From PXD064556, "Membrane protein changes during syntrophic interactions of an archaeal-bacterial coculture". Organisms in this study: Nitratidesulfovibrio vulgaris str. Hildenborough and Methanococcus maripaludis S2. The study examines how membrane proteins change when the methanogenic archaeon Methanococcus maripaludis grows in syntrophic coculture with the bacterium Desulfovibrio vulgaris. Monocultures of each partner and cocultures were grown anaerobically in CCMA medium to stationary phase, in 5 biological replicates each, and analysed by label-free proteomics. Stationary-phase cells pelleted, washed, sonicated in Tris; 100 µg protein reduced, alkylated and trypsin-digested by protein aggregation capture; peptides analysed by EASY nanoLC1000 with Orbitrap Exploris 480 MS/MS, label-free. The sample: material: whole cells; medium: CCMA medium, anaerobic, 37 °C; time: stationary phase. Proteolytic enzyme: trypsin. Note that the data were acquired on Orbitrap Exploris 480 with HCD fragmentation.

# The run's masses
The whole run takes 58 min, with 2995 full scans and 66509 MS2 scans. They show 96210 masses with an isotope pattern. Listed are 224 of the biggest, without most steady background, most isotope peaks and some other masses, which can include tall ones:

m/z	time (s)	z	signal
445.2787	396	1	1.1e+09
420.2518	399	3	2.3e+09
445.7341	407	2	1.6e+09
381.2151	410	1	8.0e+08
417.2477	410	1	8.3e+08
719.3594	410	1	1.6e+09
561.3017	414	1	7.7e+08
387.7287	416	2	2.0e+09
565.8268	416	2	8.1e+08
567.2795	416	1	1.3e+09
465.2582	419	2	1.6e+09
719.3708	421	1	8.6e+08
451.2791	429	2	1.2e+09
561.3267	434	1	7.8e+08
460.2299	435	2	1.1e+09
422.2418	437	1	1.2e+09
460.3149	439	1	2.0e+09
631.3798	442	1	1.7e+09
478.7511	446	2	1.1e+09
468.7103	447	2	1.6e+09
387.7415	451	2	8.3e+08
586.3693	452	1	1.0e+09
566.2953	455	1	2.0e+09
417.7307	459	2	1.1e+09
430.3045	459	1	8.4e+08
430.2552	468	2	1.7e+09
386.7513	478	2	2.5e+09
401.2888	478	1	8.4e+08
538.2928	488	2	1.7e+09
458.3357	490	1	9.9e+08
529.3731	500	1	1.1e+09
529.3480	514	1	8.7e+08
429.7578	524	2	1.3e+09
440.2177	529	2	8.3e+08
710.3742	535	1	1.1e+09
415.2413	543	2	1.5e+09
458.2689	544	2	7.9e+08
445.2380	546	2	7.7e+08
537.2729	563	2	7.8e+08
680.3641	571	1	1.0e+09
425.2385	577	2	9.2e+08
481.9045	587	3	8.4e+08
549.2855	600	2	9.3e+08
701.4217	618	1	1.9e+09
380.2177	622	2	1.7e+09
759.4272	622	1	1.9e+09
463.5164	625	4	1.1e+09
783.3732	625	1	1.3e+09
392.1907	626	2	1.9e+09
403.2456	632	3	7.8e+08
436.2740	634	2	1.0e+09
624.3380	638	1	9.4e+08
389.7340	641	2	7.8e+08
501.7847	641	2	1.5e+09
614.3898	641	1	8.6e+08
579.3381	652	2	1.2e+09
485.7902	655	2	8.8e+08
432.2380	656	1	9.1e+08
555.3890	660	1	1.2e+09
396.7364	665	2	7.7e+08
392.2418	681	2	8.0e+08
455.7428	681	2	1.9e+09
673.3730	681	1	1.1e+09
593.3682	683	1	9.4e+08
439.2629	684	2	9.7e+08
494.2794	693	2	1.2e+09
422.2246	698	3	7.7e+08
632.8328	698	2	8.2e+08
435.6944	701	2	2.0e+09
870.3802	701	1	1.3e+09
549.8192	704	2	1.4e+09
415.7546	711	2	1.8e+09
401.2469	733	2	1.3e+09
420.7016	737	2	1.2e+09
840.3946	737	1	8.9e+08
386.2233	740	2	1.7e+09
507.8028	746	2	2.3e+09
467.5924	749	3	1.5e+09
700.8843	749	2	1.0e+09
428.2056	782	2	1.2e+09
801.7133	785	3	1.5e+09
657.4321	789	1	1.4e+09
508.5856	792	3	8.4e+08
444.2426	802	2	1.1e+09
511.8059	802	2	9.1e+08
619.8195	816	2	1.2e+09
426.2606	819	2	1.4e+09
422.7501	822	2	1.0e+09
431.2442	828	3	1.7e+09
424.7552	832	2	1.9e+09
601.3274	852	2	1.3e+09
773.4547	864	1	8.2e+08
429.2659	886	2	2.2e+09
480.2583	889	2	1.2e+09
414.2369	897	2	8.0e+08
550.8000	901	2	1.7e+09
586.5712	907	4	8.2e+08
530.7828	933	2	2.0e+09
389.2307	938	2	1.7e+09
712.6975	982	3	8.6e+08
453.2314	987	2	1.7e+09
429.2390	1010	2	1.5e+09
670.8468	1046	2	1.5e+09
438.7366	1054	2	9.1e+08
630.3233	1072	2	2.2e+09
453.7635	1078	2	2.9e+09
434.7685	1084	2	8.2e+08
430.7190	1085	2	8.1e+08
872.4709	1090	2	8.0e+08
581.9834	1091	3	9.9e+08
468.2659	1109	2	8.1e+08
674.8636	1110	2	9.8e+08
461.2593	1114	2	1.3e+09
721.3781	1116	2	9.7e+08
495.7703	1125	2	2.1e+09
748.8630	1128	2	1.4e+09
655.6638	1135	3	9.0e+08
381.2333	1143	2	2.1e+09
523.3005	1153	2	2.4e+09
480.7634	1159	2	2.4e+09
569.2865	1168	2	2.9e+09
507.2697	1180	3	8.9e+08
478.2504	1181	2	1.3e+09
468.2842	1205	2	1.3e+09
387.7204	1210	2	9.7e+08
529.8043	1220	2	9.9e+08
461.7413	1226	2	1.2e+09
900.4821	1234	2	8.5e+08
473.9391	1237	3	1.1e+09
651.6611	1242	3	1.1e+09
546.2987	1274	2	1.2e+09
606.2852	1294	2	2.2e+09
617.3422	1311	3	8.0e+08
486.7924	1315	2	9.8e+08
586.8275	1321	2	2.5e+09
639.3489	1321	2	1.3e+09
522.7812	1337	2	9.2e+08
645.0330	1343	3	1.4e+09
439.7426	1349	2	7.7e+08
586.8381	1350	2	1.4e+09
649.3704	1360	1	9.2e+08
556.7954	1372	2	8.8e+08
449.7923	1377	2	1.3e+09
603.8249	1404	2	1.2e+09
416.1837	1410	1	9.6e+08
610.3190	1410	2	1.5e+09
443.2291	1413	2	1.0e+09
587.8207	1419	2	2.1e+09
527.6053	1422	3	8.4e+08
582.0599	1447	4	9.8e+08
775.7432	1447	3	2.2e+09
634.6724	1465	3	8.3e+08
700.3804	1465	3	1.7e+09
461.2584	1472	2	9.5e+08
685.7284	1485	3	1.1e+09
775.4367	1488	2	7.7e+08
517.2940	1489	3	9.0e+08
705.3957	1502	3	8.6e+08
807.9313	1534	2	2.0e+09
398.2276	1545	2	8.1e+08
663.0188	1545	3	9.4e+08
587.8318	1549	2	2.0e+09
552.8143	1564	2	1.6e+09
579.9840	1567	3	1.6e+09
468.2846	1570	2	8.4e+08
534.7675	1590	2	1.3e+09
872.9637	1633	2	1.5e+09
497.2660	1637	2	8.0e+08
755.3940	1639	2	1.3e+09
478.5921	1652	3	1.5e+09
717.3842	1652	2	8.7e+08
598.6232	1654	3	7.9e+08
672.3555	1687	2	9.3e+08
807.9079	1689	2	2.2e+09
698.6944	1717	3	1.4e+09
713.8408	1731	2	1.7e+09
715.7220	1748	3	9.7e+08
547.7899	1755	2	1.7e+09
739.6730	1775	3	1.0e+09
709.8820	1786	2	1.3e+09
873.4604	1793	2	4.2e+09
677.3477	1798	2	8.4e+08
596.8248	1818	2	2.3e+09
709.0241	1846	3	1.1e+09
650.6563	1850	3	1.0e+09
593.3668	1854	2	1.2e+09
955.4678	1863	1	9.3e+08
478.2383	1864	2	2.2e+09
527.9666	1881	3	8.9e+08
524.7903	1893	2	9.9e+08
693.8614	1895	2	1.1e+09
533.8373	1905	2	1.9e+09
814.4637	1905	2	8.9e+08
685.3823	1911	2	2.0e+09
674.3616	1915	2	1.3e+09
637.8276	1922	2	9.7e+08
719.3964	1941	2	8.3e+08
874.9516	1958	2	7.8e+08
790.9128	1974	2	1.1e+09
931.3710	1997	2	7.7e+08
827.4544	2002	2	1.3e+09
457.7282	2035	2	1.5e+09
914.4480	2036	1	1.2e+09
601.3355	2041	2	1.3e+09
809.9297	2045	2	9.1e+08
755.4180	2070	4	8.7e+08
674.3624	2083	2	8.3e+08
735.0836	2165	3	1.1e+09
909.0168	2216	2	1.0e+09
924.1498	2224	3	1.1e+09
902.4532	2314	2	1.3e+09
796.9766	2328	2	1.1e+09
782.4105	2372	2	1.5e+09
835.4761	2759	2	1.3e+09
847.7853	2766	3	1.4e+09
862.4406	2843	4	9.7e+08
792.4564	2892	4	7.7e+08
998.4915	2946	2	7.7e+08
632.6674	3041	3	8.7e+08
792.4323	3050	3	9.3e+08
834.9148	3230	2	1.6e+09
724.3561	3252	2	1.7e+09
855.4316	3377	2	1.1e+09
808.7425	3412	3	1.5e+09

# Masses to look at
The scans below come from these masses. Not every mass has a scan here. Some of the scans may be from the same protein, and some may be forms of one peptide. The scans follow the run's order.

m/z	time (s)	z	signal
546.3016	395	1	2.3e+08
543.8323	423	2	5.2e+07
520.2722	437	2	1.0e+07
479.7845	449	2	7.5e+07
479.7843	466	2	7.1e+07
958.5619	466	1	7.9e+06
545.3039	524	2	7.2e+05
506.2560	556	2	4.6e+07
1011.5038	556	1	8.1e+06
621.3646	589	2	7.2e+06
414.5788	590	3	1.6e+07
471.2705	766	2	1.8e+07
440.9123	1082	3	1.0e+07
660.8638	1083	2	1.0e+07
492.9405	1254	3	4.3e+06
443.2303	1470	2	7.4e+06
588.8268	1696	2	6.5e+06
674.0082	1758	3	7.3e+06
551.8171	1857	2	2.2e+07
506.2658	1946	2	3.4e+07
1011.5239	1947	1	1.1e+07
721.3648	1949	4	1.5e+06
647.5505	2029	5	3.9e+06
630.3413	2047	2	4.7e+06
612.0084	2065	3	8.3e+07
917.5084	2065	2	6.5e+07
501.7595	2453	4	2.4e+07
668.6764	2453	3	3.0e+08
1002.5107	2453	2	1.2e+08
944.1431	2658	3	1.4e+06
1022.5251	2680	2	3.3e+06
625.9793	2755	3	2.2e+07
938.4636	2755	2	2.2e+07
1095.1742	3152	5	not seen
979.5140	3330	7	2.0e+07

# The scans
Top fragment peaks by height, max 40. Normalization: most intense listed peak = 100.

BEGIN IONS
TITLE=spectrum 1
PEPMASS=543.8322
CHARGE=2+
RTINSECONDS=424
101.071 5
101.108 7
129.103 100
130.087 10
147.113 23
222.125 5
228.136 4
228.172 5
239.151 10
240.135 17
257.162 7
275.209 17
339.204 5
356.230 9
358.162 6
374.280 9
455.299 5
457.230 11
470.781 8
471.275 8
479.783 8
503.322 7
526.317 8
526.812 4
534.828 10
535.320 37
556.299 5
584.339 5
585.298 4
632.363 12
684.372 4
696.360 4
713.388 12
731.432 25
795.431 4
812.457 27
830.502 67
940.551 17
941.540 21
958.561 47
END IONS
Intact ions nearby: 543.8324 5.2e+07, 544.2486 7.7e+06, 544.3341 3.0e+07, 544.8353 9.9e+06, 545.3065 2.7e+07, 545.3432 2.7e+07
ID: KQVVEEVKK
Match confidence: 0.99
Explained peaks:
mz,ion
147.113,y1+
275.209,y2+
374.280,y3+
503.322,y4+
632.363,y5+
731.432,y6+
830.502,y7+
958.561,y8+
479.783,y8++
257.162,b2+
356.230,b3+
455.299,b4+
584.339,b5+
713.388,b6+
812.457,b7+
940.551,b8+
470.781,b8++
129.103,y1-H2O+
130.087,y1-NH3+
941.540,y8-NH3+
471.275,y8-NH3++
239.151,b2-H2O+
240.135,b2-NH3+
339.204,b3-NH3+
696.360,b6-NH3+
795.431,b7-NH3+
101.108,a1+
534.828,parent-H2O++
535.320,parent-NH3++
228.136,int QV
228.172,int VK
358.162,int VEE
457.230,int VVEE
101.071,immonium Q

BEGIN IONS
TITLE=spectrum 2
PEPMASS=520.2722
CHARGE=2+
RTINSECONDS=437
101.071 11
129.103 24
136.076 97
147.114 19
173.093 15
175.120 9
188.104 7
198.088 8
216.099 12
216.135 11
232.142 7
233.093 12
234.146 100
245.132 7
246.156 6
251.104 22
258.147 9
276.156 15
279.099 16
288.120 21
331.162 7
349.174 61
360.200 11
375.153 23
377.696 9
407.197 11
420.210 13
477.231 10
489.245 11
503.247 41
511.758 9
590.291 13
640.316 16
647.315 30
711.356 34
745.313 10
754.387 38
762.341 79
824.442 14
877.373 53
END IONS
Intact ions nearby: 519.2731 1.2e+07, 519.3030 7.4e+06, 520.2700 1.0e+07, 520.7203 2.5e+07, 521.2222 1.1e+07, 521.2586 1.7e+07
ID: NTIAGHAEAR
Match confidence: 0.99
Explained peaks:
mz,ion
175.120,y1+
246.156,y2+
640.316,y6+
711.356,y7+
824.442,y8+
216.099,b2+
198.088,b2-H2O+
188.104,a2+
511.758,parent-NH3++
Probable co-eluting peptide: YDNGTEQGR (2+), giving y2+ 232.142, b2+ 279.099, y3+ 360.200, y4+ 489.245, y5+ 590.291, y6+ 647.315

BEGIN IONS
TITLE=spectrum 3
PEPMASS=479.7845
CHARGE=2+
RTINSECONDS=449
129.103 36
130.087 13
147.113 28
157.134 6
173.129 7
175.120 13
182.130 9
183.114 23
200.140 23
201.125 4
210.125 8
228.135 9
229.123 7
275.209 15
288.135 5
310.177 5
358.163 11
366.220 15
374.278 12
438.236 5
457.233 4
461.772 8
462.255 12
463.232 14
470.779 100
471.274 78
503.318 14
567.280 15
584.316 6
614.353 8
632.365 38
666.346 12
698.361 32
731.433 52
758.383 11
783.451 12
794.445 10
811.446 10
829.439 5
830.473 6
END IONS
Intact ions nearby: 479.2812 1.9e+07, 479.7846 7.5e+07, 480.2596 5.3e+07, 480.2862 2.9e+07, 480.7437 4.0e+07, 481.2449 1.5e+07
Relative to scan 1, the neutral mass is about 128.10 Da lighter. Shared peaks include scan 1's y1+, y2+, y3+, y4+, y5+ and y6+. Moved by the same mass: scan 1's b3+ to 228.135 (b2+ here).
ID: QVVEEVKK
Match confidence: 0.99
Explained peaks:
mz,ion
147.113,y1+
275.209,y2+
374.278,y3+
503.318,y4+
632.365,y5+
731.433,y6+
366.220,y6++
228.135,b2+
129.103,y1-H2O+
130.087,y1-NH3+
614.353,y5-H2O+
210.125,b2-H2O+
310.177,b3-NH3+
438.236,b4-H2O+
567.280,b5-H2O+
666.346,b6-H2O+
794.445,b7-H2O+
200.140,a2+
470.779,parent-H2O++
471.274,parent-NH3++
358.163,int VEE
457.233,int VVEE

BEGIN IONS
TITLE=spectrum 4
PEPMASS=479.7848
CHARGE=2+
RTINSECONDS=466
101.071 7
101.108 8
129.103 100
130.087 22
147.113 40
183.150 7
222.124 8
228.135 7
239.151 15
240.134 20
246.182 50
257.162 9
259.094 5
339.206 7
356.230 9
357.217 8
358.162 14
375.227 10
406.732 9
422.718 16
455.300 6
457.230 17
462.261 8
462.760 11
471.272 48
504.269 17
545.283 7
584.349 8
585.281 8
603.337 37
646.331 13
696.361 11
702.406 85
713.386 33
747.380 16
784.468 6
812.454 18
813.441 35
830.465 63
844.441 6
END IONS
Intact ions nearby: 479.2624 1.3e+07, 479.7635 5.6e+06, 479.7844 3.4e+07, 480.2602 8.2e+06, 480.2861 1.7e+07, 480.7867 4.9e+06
Relative to scan 1, this peptide measures about 128.09 Da lighter. Recurring here: that scan's b2+, b3+, b4+, b5+, b6+, b7+ and y1+. Moved by the same mass, divided by the ion's charge: scan 1's b8++ to 406.732 (b7++ here), y3+ to 246.182 (y2+ here), y4+ to 375.227 (y3+ here), y5+ to 504.269 (y4+ here), y6+ to 603.337 (y5+ here).
ID: KQVVEEVK
Match confidence: 0.99
Explained peaks:
mz,ion
147.113,y1+
246.182,y2+
375.227,y3+
504.269,y4+
603.337,y5+
702.406,y6+
830.465,y7+
257.162,b2+
356.230,b3+
455.300,b4+
584.349,b5+
713.386,b6+
812.454,b7+
406.732,b7++
129.103,y1-H2O+
130.087,y1-NH3+
357.217,y3-H2O+
813.441,y7-NH3+
239.151,b2-H2O+
240.134,b2-NH3+
339.206,b3-NH3+
696.361,b6-NH3+
101.108,a1+
471.272,parent-NH3++
228.135,int QV
259.094,int EE
358.162,int VEE
457.230,int VVEE
101.071,immonium Q

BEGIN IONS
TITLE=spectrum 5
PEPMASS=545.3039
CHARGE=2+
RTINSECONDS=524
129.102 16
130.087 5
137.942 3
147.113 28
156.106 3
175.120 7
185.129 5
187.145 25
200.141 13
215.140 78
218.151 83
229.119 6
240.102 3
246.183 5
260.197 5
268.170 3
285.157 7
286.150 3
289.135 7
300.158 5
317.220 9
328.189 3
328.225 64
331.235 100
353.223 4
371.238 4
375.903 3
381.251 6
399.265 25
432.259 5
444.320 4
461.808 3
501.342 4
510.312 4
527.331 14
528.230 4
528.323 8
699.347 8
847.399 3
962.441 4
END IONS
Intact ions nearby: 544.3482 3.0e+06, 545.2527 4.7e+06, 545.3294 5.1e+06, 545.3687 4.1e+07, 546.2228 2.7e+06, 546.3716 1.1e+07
ID: none found

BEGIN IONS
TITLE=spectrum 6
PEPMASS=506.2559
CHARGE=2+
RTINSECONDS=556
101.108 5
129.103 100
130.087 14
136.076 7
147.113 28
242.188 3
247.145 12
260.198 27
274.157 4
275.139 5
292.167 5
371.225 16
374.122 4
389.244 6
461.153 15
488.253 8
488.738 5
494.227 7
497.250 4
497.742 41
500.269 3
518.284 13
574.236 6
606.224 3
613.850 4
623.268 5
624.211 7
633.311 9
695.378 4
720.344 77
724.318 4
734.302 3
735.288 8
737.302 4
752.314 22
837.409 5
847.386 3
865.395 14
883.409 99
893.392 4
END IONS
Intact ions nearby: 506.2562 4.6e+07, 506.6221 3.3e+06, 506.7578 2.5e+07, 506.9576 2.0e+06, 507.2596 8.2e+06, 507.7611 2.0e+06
ID: KYSDEELK
Match confidence: 0.99
Explained peaks:
mz,ion
147.113,y1+
260.198,y2+
389.244,y3+
518.284,y4+
633.311,y5+
720.344,y6+
883.409,y7+
292.167,b2+
494.227,b4+
623.268,b5+
752.314,b6+
865.395,b7+
129.103,y1-H2O+
130.087,y1-NH3+
242.188,y2-H2O+
500.269,y4-H2O+
274.157,b2-H2O+
275.139,b2-NH3+
734.302,b6-H2O+
735.288,b6-NH3+
847.386,b7-H2O+
101.108,a1+
724.318,a6+
497.250,parent-H2O++
497.742,parent-NH3++
374.122,int DEE
461.153,int SDEE
136.076,immonium Y

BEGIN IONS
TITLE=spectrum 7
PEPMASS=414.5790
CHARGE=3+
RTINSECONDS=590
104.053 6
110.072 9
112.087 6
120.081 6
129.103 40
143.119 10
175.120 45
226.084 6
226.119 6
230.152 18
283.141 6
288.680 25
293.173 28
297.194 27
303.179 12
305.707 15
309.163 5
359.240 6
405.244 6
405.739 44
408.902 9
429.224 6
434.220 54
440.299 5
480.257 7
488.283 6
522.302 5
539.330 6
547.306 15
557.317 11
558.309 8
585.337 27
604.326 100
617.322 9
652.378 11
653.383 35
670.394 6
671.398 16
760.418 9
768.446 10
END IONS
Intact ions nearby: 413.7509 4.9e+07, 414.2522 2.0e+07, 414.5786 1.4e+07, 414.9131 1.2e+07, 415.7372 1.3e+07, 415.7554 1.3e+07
ID: KKPQGVGLMQR
Match confidence: 0.99
Explained peaks:
mz,ion
175.120,y1+
303.179,y2+
434.220,y3+
547.306,y4+
604.326,y5+
760.418,y7+
557.317,y10++
129.103,b2++
539.330,b5+
522.302,b5-NH3+
408.902,parent-NH3+++
226.119,int PQ
283.141,int PQG
104.053,immonium M
112.087,immonium R-NH3

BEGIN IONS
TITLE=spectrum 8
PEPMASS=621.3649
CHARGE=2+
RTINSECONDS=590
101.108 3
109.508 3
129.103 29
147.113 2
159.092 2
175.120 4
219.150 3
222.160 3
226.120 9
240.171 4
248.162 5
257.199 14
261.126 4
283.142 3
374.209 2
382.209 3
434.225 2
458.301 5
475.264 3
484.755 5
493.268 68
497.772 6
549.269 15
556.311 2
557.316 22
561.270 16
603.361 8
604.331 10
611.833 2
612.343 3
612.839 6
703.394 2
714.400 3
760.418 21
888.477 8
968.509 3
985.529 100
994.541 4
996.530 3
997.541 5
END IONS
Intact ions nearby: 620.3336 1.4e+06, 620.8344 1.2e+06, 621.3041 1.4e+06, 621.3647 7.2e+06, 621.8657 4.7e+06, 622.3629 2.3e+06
The same neutral mass as scan 7, at another charge and at about the same time. Recurring here: scan 7's y1+, y3+, y5+, y7+ and y10++.
ID: KKPQGVGLMQR
Match confidence: 0.99
Explained peaks:
mz,ion
175.120,y1+
434.225,y3+
604.331,y5+
703.394,y6+
760.418,y7+
888.477,y8+
985.529,y9+
493.268,y9++
557.316,y10++
257.199,b2+
968.509,y9-NH3+
484.755,y9-NH3++
240.171,b2-NH3+
101.108,a1+
226.120,int PQ
283.142,int PQG
382.209,int PQGV

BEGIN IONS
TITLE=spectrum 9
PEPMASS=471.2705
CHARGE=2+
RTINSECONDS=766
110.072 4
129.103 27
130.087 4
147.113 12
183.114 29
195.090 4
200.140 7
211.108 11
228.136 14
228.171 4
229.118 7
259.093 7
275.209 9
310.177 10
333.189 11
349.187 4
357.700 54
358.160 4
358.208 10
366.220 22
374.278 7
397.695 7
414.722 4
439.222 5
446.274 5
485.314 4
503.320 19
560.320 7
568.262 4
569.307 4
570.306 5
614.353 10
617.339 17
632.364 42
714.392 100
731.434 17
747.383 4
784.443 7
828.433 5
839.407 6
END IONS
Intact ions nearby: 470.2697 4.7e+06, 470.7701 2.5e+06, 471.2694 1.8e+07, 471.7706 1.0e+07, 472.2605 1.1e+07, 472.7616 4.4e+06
Relative to scan 3, this peptide measures about 17.03 Da lighter. Shared peaks include that scan's y1+, y2+, y3+, y4+, y5+, y6+ and y6++. Shifted by that mass: that scan's b2+ to 211.108.
ID: [-17.0265]-QVVEEVKK
Match confidence: 0.90
Explained peaks:
mz,ion
147.113,y1+
275.209,y2+
374.278,y3+
503.320,y4+
632.364,y5+
731.434,y6+
366.220,y6++
211.108,b2+
310.177,b3+
439.222,b4+
568.262,b5+
129.103,y1-H2O+
130.087,y1-NH3+
485.314,y4-H2O+
614.353,y5-H2O+
183.114,a2+
228.171,int VK
229.118,int VE
259.093,int EE
358.160,int VEE
Probable co-eluting peptide: INPGNIGTR (2+), giving b2+ 228.136, y3+ 333.189, y4+ 446.274, y5+ 560.320, y6+ 617.339, y7+ 714.392, y8+ 828.433

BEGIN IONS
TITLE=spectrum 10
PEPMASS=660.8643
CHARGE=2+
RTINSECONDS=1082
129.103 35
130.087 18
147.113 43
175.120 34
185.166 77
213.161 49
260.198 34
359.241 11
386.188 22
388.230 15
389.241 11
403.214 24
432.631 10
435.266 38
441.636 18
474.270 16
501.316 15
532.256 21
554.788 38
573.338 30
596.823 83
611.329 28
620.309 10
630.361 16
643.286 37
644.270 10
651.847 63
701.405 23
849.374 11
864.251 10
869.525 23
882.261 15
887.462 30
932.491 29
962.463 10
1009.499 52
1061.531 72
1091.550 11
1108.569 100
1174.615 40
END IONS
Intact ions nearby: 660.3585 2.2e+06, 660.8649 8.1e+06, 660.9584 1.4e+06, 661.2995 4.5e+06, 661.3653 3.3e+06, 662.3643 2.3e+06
ID: VIVGYREDELK
Match confidence: 0.99
Explained peaks:
mz,ion
147.113,y1+
260.198,y2+
389.241,y3+
1009.499,y8+
1108.569,y9+
554.788,y9++
611.329,y10++
213.161,b2+
932.491,b8+
1061.531,b9+
1174.615,b10+
129.103,y1-H2O+
130.087,y1-NH3+
1091.550,y9-NH3+
185.166,a2+

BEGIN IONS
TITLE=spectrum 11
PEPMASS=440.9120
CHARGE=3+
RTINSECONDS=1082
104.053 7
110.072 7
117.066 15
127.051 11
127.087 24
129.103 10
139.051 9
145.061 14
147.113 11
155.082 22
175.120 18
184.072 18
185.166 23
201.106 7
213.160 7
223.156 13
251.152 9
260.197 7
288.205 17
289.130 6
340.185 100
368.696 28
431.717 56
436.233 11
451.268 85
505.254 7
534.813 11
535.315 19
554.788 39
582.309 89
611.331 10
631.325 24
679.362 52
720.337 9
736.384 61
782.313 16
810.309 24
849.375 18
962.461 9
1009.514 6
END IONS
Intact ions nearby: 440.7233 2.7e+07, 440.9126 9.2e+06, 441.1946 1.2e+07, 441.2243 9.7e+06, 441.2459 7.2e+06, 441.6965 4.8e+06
The same neutral mass as scan 10, in a different charge state and at about the same time. Shared peaks include scan 10's b2+, y1+, y2+, y9++ and y10++.
ID: VIVGYREDELK
Match confidence: 0.90
Explained peaks:
mz,ion
147.113,y1+
260.197,y2+
505.254,y8++
554.788,y9++
611.331,y10++
213.160,b2+
129.103,y1-H2O+
185.166,a2+
Probable co-eluting peptide: GSGPMYLR (2+), giving b2+ 145.061, y1+ 175.120, y2+ 288.205, y3+ 451.268, y4+ 582.309, y5+ 679.362, y6+ 736.384

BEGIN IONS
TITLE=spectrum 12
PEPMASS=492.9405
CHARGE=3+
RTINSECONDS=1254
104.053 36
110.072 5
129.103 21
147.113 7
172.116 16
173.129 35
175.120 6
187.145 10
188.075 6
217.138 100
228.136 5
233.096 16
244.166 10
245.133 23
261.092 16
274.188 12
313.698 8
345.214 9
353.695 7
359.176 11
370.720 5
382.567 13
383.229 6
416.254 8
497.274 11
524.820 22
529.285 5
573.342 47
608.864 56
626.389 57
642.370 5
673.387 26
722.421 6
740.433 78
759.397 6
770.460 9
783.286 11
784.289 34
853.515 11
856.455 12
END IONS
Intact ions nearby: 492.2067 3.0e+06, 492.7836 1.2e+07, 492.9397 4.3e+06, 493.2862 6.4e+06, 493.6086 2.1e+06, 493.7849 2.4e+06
ID: MEAPPVPRPVEVR
Match confidence: 0.99
Explained peaks:
mz,ion
175.120,y1+
274.188,y2+
524.820,y9++
573.342,y10++
382.567,y10+++
608.864,y11++
673.387,y12++
261.092,b2+
529.285,b10-NH3++
233.096,a2+
104.053,immonium M
Probable co-eluting peptide: MINPIATPK (2+), giving y1+ 147.113, y2+ 244.166, b2+ 245.133, y3+ 345.214, b3+ 359.176, y4+ 416.254, y6+ 626.389, y7+ 740.433, y8+ 853.515

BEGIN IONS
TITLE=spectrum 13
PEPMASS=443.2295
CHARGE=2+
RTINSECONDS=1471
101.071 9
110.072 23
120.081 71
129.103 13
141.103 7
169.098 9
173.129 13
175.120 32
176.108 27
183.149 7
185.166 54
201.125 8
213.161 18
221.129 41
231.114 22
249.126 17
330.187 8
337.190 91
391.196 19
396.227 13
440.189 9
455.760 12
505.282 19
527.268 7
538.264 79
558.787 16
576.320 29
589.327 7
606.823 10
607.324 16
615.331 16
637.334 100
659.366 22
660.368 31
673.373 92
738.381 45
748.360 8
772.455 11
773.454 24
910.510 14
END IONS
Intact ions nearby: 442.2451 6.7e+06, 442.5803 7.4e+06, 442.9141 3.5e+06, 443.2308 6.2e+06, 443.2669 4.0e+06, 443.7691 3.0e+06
ID: FTVFTDR
Match confidence: 0.99
Explained peaks:
mz,ion
175.120,y1+
391.196,y3+
538.264,y4+
637.334,y5+
738.381,y6+
249.126,b2+
231.114,b2-H2O+
330.187,b3-H2O+
221.129,a2+
173.129,int TV-CO
201.125,int TV
120.081,immonium F

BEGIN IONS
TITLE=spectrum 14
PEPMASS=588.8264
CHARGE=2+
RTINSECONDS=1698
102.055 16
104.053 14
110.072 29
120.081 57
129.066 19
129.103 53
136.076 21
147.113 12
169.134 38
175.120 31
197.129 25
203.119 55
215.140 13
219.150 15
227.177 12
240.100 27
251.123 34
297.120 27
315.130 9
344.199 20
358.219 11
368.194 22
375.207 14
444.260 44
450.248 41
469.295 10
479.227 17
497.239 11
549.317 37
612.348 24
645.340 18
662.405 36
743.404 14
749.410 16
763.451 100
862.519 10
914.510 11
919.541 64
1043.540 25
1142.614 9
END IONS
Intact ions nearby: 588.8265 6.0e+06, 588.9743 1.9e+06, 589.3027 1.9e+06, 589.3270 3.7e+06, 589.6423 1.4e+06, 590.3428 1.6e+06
ID: EQGVTLVGFAR
Match confidence: 0.99
Explained peaks:
mz,ion
175.120,y1+
450.248,y4+
549.317,y5+
662.405,y6+
763.451,y7+
862.519,y8+
919.541,y9+
315.130,b3+
240.100,b2-H2O+
297.120,b3-H2O+
497.239,b5-H2O+
102.055,a1+
197.129,int TL-H2O
215.140,int TL
375.207,int VGFA
120.081,immonium F

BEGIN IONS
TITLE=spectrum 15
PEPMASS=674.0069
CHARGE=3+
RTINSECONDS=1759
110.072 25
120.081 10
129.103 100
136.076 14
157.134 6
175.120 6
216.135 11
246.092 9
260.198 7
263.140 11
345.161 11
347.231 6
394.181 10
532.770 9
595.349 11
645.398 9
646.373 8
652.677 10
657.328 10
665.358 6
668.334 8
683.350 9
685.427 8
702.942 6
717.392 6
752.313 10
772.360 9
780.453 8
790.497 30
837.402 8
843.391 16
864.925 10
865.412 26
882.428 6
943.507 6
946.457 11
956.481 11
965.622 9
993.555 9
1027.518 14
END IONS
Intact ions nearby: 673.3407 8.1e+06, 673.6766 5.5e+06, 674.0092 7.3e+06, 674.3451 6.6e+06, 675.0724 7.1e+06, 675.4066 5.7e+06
ID: KYSDEELKALADYM[+15.9949]SKL
Match confidence: 0.99
Explained peaks:
mz,ion
260.198,y2+
347.231,y3+
657.328,y5+
772.360,y6+
843.391,y7+
956.481,y8+
1027.518,y9+
864.925,y15++
946.457,y16++
752.313,b6+
532.770,b9++
837.402,b14++
652.677,parent-CH4SO+++
668.334,parent-NH3+++
136.076,immonium Y

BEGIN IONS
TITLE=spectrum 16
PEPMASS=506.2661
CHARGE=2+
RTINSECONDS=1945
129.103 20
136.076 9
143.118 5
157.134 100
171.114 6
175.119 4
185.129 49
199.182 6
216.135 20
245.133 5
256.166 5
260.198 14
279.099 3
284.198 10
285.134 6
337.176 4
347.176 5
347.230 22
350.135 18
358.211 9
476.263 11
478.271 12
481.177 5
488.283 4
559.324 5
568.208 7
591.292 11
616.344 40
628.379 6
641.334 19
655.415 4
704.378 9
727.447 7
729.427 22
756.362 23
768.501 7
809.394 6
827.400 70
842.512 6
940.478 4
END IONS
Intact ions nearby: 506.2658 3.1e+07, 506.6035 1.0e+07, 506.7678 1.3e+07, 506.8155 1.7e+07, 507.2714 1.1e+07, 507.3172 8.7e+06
ID: ALADYMSKL
Match confidence: 0.99
Explained peaks:
mz,ion
260.198,y2+
347.230,y3+
478.271,y4+
641.334,y5+
756.362,y6+
827.400,y7+
940.478,y8+
185.129,b2+
256.166,b3+
809.394,y7-H2O+
157.134,a2+
216.135,int SK
279.099,int DY
347.176,int MSK
350.135,int ADY
481.177,int ADYM
136.076,immonium Y

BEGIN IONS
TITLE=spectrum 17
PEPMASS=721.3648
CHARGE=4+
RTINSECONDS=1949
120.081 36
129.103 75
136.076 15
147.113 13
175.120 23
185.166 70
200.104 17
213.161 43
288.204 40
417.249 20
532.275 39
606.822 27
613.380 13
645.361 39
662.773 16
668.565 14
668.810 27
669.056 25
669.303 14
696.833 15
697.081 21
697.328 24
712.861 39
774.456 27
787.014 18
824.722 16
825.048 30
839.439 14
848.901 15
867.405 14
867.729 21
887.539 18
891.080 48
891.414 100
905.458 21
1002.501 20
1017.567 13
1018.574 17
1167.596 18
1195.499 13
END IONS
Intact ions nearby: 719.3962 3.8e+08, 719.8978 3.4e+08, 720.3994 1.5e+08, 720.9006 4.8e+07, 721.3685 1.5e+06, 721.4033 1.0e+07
ID: unidentified

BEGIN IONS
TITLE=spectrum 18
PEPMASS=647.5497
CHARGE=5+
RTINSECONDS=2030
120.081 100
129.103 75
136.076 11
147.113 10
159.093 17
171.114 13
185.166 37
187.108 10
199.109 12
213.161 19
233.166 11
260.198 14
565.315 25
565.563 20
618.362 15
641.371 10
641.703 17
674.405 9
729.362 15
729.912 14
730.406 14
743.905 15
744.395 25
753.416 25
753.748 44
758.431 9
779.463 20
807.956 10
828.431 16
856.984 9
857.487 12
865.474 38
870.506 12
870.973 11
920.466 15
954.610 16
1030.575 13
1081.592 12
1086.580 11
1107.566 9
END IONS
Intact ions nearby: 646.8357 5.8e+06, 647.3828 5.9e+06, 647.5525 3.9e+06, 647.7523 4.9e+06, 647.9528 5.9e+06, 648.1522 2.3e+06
ID: no reliable match

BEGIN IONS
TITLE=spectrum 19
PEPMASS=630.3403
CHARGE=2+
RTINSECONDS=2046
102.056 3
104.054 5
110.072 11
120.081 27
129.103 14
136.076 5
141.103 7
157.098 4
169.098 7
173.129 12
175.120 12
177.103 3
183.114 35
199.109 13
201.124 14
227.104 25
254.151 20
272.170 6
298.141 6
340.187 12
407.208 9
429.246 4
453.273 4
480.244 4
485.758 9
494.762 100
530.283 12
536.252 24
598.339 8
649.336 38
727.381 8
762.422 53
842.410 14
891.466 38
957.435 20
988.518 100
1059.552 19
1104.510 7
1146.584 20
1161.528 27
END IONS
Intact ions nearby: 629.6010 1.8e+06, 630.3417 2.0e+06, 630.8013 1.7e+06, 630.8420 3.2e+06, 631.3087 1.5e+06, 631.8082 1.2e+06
ID: LSAPELLETMR
Match confidence: 0.99
Explained peaks:
mz,ion
175.120,y1+
407.208,y3+
536.252,y4+
649.336,y5+
762.422,y6+
891.466,y7+
988.518,y8+
494.762,y8++
1059.552,y9+
530.283,y9++
1146.584,y10+
201.124,b2+
485.758,y8-H2O++
183.114,b2-H2O+
254.151,b3-H2O+
480.244,b5-H2O+
173.129,a2+
141.103,int AP-CO
169.098,int AP
199.109,int PE-CO
227.104,int PE
298.141,int APE
340.187,int PEL
453.273,int PELL
102.056,immonium E
104.054,immonium M
Probable co-eluting peptide: VGFDDEFLYR (2+), giving b2+ 157.098, y4+ 598.339, y5+ 727.381, y6+ 842.410, y7+ 957.435, y8+ 1104.510, y9+ 1161.528

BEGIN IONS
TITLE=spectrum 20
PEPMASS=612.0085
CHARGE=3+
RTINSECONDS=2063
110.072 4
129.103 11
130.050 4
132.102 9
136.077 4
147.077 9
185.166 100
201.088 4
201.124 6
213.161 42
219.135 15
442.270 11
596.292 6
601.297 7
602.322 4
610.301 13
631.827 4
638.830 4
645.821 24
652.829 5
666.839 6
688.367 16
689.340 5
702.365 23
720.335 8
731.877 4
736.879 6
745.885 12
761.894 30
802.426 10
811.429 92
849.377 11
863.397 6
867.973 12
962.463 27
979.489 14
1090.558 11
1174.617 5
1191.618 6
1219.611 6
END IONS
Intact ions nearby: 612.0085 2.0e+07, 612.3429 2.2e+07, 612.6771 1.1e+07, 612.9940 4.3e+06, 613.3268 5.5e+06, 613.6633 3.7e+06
Relative to scan 11, the neutral mass is about 513.29 Da heavier. The peaks in common include that scan's b2+. Moved by the same mass, divided by the ion's charge: scan 11's y8++ to 761.894 (y13++ here), y9++ to 811.429 (y14++ here), y10++ to 867.973 (y15++ here).
ID: VIVGYREDELKEALSL
Match confidence: 0.90
Explained peaks:
mz,ion
132.102,y1+
219.135,y2+
761.894,y13++
811.429,y14++
867.973,y15++
213.161,b2+
1174.617,b10+
201.124,y2-H2O+
802.426,y14-H2O++
185.166,a2+
201.088,int EA
442.270,int LKEA
136.077,immonium Y

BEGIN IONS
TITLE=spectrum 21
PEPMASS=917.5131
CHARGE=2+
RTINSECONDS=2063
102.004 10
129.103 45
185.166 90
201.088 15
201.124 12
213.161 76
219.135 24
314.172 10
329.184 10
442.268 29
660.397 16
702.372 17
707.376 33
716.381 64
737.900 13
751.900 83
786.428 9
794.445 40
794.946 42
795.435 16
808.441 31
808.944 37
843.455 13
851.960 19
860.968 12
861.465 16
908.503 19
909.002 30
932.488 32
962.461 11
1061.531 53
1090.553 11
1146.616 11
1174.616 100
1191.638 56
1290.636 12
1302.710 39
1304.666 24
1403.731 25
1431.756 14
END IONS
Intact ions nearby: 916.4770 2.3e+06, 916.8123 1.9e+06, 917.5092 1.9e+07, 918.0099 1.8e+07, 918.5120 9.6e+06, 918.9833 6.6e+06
The same neutral mass as scan 20, in a different charge state and at about the same time. Recurring here: that scan's b2+, b10+ and y2+.
ID: VIVGYREDELKEALSL
Match confidence: 0.90
Explained peaks:
mz,ion
219.135,y2+
660.397,y6+
213.161,b2+
932.488,b8+
1061.531,b9+
1174.616,b10+
1302.710,b11+
1431.756,b12+
716.381,b12++
751.900,b13++
808.441,b14++
851.960,b15++
201.124,y2-H2O+
707.376,b12-H2O++
185.166,a2+
1146.616,a10+
908.503,parent-H2O++
201.088,int EA
314.172,int EAL
329.184,int KEA
442.268,int LKEA
808.944,b14++ isotope
909.002,parent-H2O++ isotope

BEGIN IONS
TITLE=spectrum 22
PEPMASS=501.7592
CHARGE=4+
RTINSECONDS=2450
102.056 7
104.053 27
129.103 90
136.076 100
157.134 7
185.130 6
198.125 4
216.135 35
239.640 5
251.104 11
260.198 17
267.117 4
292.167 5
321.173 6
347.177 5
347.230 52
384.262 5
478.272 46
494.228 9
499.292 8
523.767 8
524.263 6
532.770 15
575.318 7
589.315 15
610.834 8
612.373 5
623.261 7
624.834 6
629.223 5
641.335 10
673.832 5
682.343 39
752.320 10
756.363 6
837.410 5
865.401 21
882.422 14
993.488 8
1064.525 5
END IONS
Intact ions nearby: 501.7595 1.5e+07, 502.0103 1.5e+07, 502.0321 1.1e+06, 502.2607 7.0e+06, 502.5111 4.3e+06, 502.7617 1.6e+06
Compared with scan 15, the neutral mass is about 15.99 Da lighter. Recurring here: scan 15's b6+, b9++, y2+ and y3+. Shifted by that mass: scan 15's y5+ to 641.335, y6+ to 756.363.
ID: KYSDEELKALADYMSKL
Match confidence: 0.99
Explained peaks:
mz,ion
260.198,y2+
347.230,y3+
478.272,y4+
239.640,y4++
641.335,y5+
321.173,y5++
756.363,y6+
292.167,b2+
494.228,b4+
623.261,b5+
752.320,b6+
865.401,b7+
993.488,b8+
1064.525,b9+
532.770,b9++
589.315,b10++
624.834,b11++
682.343,b12++
523.767,b9-H2O++
524.263,b9-NH3++
673.832,b12-NH3++
157.134,int AL-CO
185.130,int AL
198.125,int SK-H2O
216.135,int SK
251.104,int YS
347.177,int MSK
384.262,int KALA
102.056,immonium E
104.053,immonium M
136.076,immonium Y

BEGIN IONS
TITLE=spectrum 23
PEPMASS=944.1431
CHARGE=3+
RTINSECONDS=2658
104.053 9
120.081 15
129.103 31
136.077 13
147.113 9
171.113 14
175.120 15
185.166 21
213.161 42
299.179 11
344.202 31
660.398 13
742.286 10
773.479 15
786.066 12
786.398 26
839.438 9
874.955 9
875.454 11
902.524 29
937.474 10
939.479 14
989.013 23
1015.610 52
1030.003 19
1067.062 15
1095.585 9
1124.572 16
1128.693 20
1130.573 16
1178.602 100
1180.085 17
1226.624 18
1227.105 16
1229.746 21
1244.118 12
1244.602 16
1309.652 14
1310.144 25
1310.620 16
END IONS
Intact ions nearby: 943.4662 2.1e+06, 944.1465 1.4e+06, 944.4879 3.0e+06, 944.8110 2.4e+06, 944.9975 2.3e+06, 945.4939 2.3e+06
ID: IVMMPSINAANLALWDERGVMDEVR
Match confidence: 0.90
Explained peaks:
mz,ion
175.120,y1+
937.474,y16++
1030.003,y18++
1178.602,y21++
1244.118,y22++
1309.652,y23++
213.161,b2+
344.202,b3+
939.479,b9-H2O+
1124.572,b11-H2O+
185.166,a2+
104.053,immonium M
1310.144,y23++ isotope
Probable co-eluting peptide: VAEDDETILELTDIAIK (2+), giving y1+ 147.113, b2+ 171.113, y6+ 660.398, y7+ 773.479, y8+ 902.524, y9+ 1015.610, y10+ 1128.693, y11+ 1229.746

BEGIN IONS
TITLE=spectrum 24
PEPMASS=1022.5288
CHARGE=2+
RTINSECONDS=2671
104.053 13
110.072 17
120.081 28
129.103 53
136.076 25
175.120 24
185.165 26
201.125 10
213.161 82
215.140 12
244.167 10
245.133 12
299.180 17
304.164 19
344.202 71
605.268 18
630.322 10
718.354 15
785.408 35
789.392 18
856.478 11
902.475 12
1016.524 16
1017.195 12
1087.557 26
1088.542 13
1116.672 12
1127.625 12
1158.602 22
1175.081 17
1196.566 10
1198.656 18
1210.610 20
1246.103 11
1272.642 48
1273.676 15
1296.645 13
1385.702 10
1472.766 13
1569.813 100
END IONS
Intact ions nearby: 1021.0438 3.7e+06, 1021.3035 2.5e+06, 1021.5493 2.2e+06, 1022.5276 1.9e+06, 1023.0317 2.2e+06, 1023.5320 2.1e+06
Compared with scan 23, this peptide measures about 786.36 Da lighter. Shared peaks include that scan's b2+, b3+ and y1+. Moved by the same mass, divided by the ion's charge: that scan's y21++ to 785.408 (y14++ here).
ID: IVMMPSINAANLALWDER
Match confidence: 0.99
Explained peaks:
mz,ion
175.120,y1+
304.164,y2+
605.268,y4+
718.354,y5+
789.392,y6+
902.475,y7+
1016.524,y8+
1087.557,y9+
1158.602,y10+
1272.642,y11+
1472.766,y13+
1569.813,y14+
785.408,y14++
213.161,b2+
344.202,b3+
185.165,a2+
201.125,int SI
104.053,immonium M

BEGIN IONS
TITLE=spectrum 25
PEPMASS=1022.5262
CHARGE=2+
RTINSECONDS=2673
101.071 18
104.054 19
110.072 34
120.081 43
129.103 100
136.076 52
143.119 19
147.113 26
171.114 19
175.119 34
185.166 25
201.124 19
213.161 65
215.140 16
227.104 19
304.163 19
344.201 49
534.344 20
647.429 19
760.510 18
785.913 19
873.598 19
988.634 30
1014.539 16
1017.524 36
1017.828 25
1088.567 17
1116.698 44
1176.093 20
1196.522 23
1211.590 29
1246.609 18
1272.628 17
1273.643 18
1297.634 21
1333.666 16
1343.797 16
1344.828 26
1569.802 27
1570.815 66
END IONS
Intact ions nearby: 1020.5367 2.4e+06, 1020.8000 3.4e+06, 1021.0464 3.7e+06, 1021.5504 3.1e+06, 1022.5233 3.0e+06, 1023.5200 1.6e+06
Same precursor as scan 24 and at about the same time. The peaks in common include that scan's b2+, b3+, y1+, y2+, y11+ and y14+.
ID: IVMMPSINAANLALWDER
Match confidence: 0.90
Explained peaks:
mz,ion
175.119,y1+
304.163,y2+
1272.628,y11+
1569.802,y14+
213.161,b2+
344.201,b3+
185.166,a2+
104.054,immonium M

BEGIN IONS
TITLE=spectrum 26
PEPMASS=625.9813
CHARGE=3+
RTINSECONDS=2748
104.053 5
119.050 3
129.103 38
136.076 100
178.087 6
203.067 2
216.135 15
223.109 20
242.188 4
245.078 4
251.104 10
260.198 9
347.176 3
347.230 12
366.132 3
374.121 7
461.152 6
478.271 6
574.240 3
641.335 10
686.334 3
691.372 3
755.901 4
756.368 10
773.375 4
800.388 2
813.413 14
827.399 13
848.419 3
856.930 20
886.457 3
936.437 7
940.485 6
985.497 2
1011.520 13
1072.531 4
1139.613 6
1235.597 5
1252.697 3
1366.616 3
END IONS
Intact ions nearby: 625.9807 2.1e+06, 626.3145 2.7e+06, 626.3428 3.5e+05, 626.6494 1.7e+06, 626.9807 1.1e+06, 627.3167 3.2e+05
Compared with scan 22, this peptide measures about 128.09 Da lighter. Recurring here: scan 22's y2+, y3+, y4+, y5+ and y6+. Shifted by that mass: scan 22's b9+ to 936.437 (b8+ here).
ID: YSDEELKALADYMSKL
Match confidence: 0.90
Explained peaks:
mz,ion
260.198,y2+
347.230,y3+
478.271,y4+
641.335,y5+
756.368,y6+
827.399,y7+
940.485,y8+
1011.520,y9+
1139.613,y10+
1252.697,y11+
691.372,y12++
755.901,y13++
813.413,y14++
856.930,y15++
251.104,b2+
366.132,b3+
936.437,b8+
1235.597,b11+
242.188,y2-H2O+
848.419,y15-NH3++
223.109,a2+
203.067,int SD
216.135,int SK
245.078,int DE
347.176,int MSK
374.121,int DEE
461.152,int SDEE
104.053,immonium M
136.076,immonium Y

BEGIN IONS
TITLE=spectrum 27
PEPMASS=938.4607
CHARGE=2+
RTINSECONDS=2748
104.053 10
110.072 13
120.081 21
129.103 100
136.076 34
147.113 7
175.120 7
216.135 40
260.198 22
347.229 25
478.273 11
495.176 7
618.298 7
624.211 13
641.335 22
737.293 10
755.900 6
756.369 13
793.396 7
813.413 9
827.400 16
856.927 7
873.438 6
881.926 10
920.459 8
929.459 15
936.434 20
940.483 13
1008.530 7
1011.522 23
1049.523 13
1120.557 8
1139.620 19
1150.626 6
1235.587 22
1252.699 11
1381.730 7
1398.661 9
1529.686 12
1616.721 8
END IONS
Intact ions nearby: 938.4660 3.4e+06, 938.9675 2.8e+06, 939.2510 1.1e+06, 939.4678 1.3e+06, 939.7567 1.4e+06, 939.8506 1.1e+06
The same neutral mass as scan 26, at another charge and at about the same time. Shared peaks include scan 26's y7+, y8+, y9+, y10+, y11+, y13++, y14++ and y15++.
ID: YSDEELKALADYMSKL
Match confidence: 0.99
Explained peaks:
mz,ion
260.198,y2+
347.229,y3+
478.273,y4+
641.335,y5+
756.369,y6+
827.400,y7+
940.483,y8+
1011.522,y9+
1139.620,y10+
1252.699,y11+
1381.730,y12+
755.900,y13++
813.413,y14++
856.927,y15++
495.176,b4+
624.211,b5+
737.293,b6+
936.434,b8+
1049.523,b9+
1120.557,b10+
1235.587,b11+
618.298,b11++
1398.661,b12+
1529.686,b13+
1616.721,b14+
929.459,parent-H2O++
216.135,int SK
104.053,immonium M
136.076,immonium Y

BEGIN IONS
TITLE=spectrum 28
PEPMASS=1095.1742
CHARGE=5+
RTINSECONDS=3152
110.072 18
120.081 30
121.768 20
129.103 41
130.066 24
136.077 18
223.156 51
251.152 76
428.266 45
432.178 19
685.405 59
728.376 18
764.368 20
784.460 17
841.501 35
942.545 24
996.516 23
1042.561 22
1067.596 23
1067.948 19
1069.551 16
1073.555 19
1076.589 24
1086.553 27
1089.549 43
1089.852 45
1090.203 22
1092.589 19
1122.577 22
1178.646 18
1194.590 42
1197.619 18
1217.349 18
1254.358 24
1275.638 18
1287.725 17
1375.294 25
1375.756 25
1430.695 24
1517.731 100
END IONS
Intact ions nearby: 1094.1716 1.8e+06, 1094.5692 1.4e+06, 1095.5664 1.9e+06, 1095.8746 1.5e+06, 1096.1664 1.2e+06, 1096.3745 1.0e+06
ID: none found

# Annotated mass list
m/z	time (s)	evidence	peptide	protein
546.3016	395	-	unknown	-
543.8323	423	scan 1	KQVVEEVKK	Glutaredoxin, putative (Q72DP6)
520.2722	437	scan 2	NTIAGHAEAR	Lipoprotein, putative (Q72FC4)
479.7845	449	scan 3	QVVEEVKK	Glutaredoxin, putative (Q72DP6)
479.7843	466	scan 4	KQVVEEVK	Glutaredoxin, putative (Q72DP6)
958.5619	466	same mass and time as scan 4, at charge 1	KQVVEEVK	Glutaredoxin, putative (Q72DP6)
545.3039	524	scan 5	unknown	-
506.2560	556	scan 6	KYSDEELK	cyf
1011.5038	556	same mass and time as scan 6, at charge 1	KYSDEELK	cyf
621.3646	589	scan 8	KKPQGVGLMQR	Lipoprotein, putative (Q72FC4)
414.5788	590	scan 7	KKPQGVGLMQR	Lipoprotein, putative (Q72FC4)
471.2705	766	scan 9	[-17.0265]-QVVEEVKK	Glutaredoxin, putative (Q72DP6)
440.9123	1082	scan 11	VIVGYREDELK	Glutaredoxin, putative (Q72DP6)
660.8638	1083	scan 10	VIVGYREDELK	Glutaredoxin, putative (Q72DP6)
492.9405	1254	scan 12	MEAPPVPRPVEVR	Formate dehydrogenase accessory protein FdhD, putative (Q72EK0)
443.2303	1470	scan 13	FTVFTDR	Formate dehydrogenase accessory protein FdhD, putative (Q72EK0)
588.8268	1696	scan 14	EQGVTLVGFAR	Formate dehydrogenase accessory protein FdhD, putative (Q72EK0)
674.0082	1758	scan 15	KYSDEELKALADYM[+15.9949]SKL	cyf
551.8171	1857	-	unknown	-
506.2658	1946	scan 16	ALADYMSKL	cyf
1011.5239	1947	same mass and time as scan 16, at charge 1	ALADYMSKL	cyf
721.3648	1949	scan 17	unknown	-
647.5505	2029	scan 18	unknown	-
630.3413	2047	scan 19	LSAPELLETMR	Formate dehydrogenase accessory protein FdhD, putative (Q72EK0)
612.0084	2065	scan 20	VIVGYREDELKEALSL	Glutaredoxin, putative (Q72DP6)
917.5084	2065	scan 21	VIVGYREDELKEALSL	Glutaredoxin, putative (Q72DP6)
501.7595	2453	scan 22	KYSDEELKALADYMSKL	cyf
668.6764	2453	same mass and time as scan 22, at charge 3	KYSDEELKALADYMSKL	cyf
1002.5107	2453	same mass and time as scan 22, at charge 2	KYSDEELKALADYMSKL	cyf
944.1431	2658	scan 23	IVMMPSINAANLALWDERGVMDEVR	Glycosyl transferase, group 1/2 family protein (Q726W3)
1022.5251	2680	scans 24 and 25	IVMMPSINAANLALWDER	Glycosyl transferase, group 1/2 family protein (Q726W3)
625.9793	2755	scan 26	YSDEELKALADYMSKL	cyf
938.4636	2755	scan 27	YSDEELKALADYMSKL	cyf
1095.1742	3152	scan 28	unknown	-
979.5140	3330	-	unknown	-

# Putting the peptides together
- Scans 1, 3, 4, 9, 10, 11, 20 and 21: 5 peptides of Glutaredoxin, putative (DVU_0883, Q72DP6, Nitratidesulfovibrio vulgaris). These scans cover residues 45-53 and 70-85 of its 85 residues.
- Scans 2, 7 and 8: 2 peptides of Lipoprotein, putative (DVU_0290, Q72FC4, Nitratidesulfovibrio vulgaris). These scans cover residues 73-82 and 177-187 of its 202 residues.
- Scans 6, 15, 16, 22, 26 and 27: 4 peptides of Cytochrome c-553 (cyf, P04032, Nitratidesulfovibrio vulgaris). These scans cover residues 87-103 of its 103 residues.
- Scans 12, 13, 14 and 19: 4 peptides of Formate dehydrogenase accessory protein FdhD, putative (DVU_0578, Q72EK0, Nitratidesulfovibrio vulgaris). These scans cover residues 1-13, 126-136, 234-244 and 250-256 of its 262 residues.
- Scans 23, 24 and 25: 2 peptides of Glycosyl transferase, group 1/2 family protein (DVU_2993, Q726W3, Nitratidesulfovibrio vulgaris). These scans cover residues 594-618 of its 887 residues.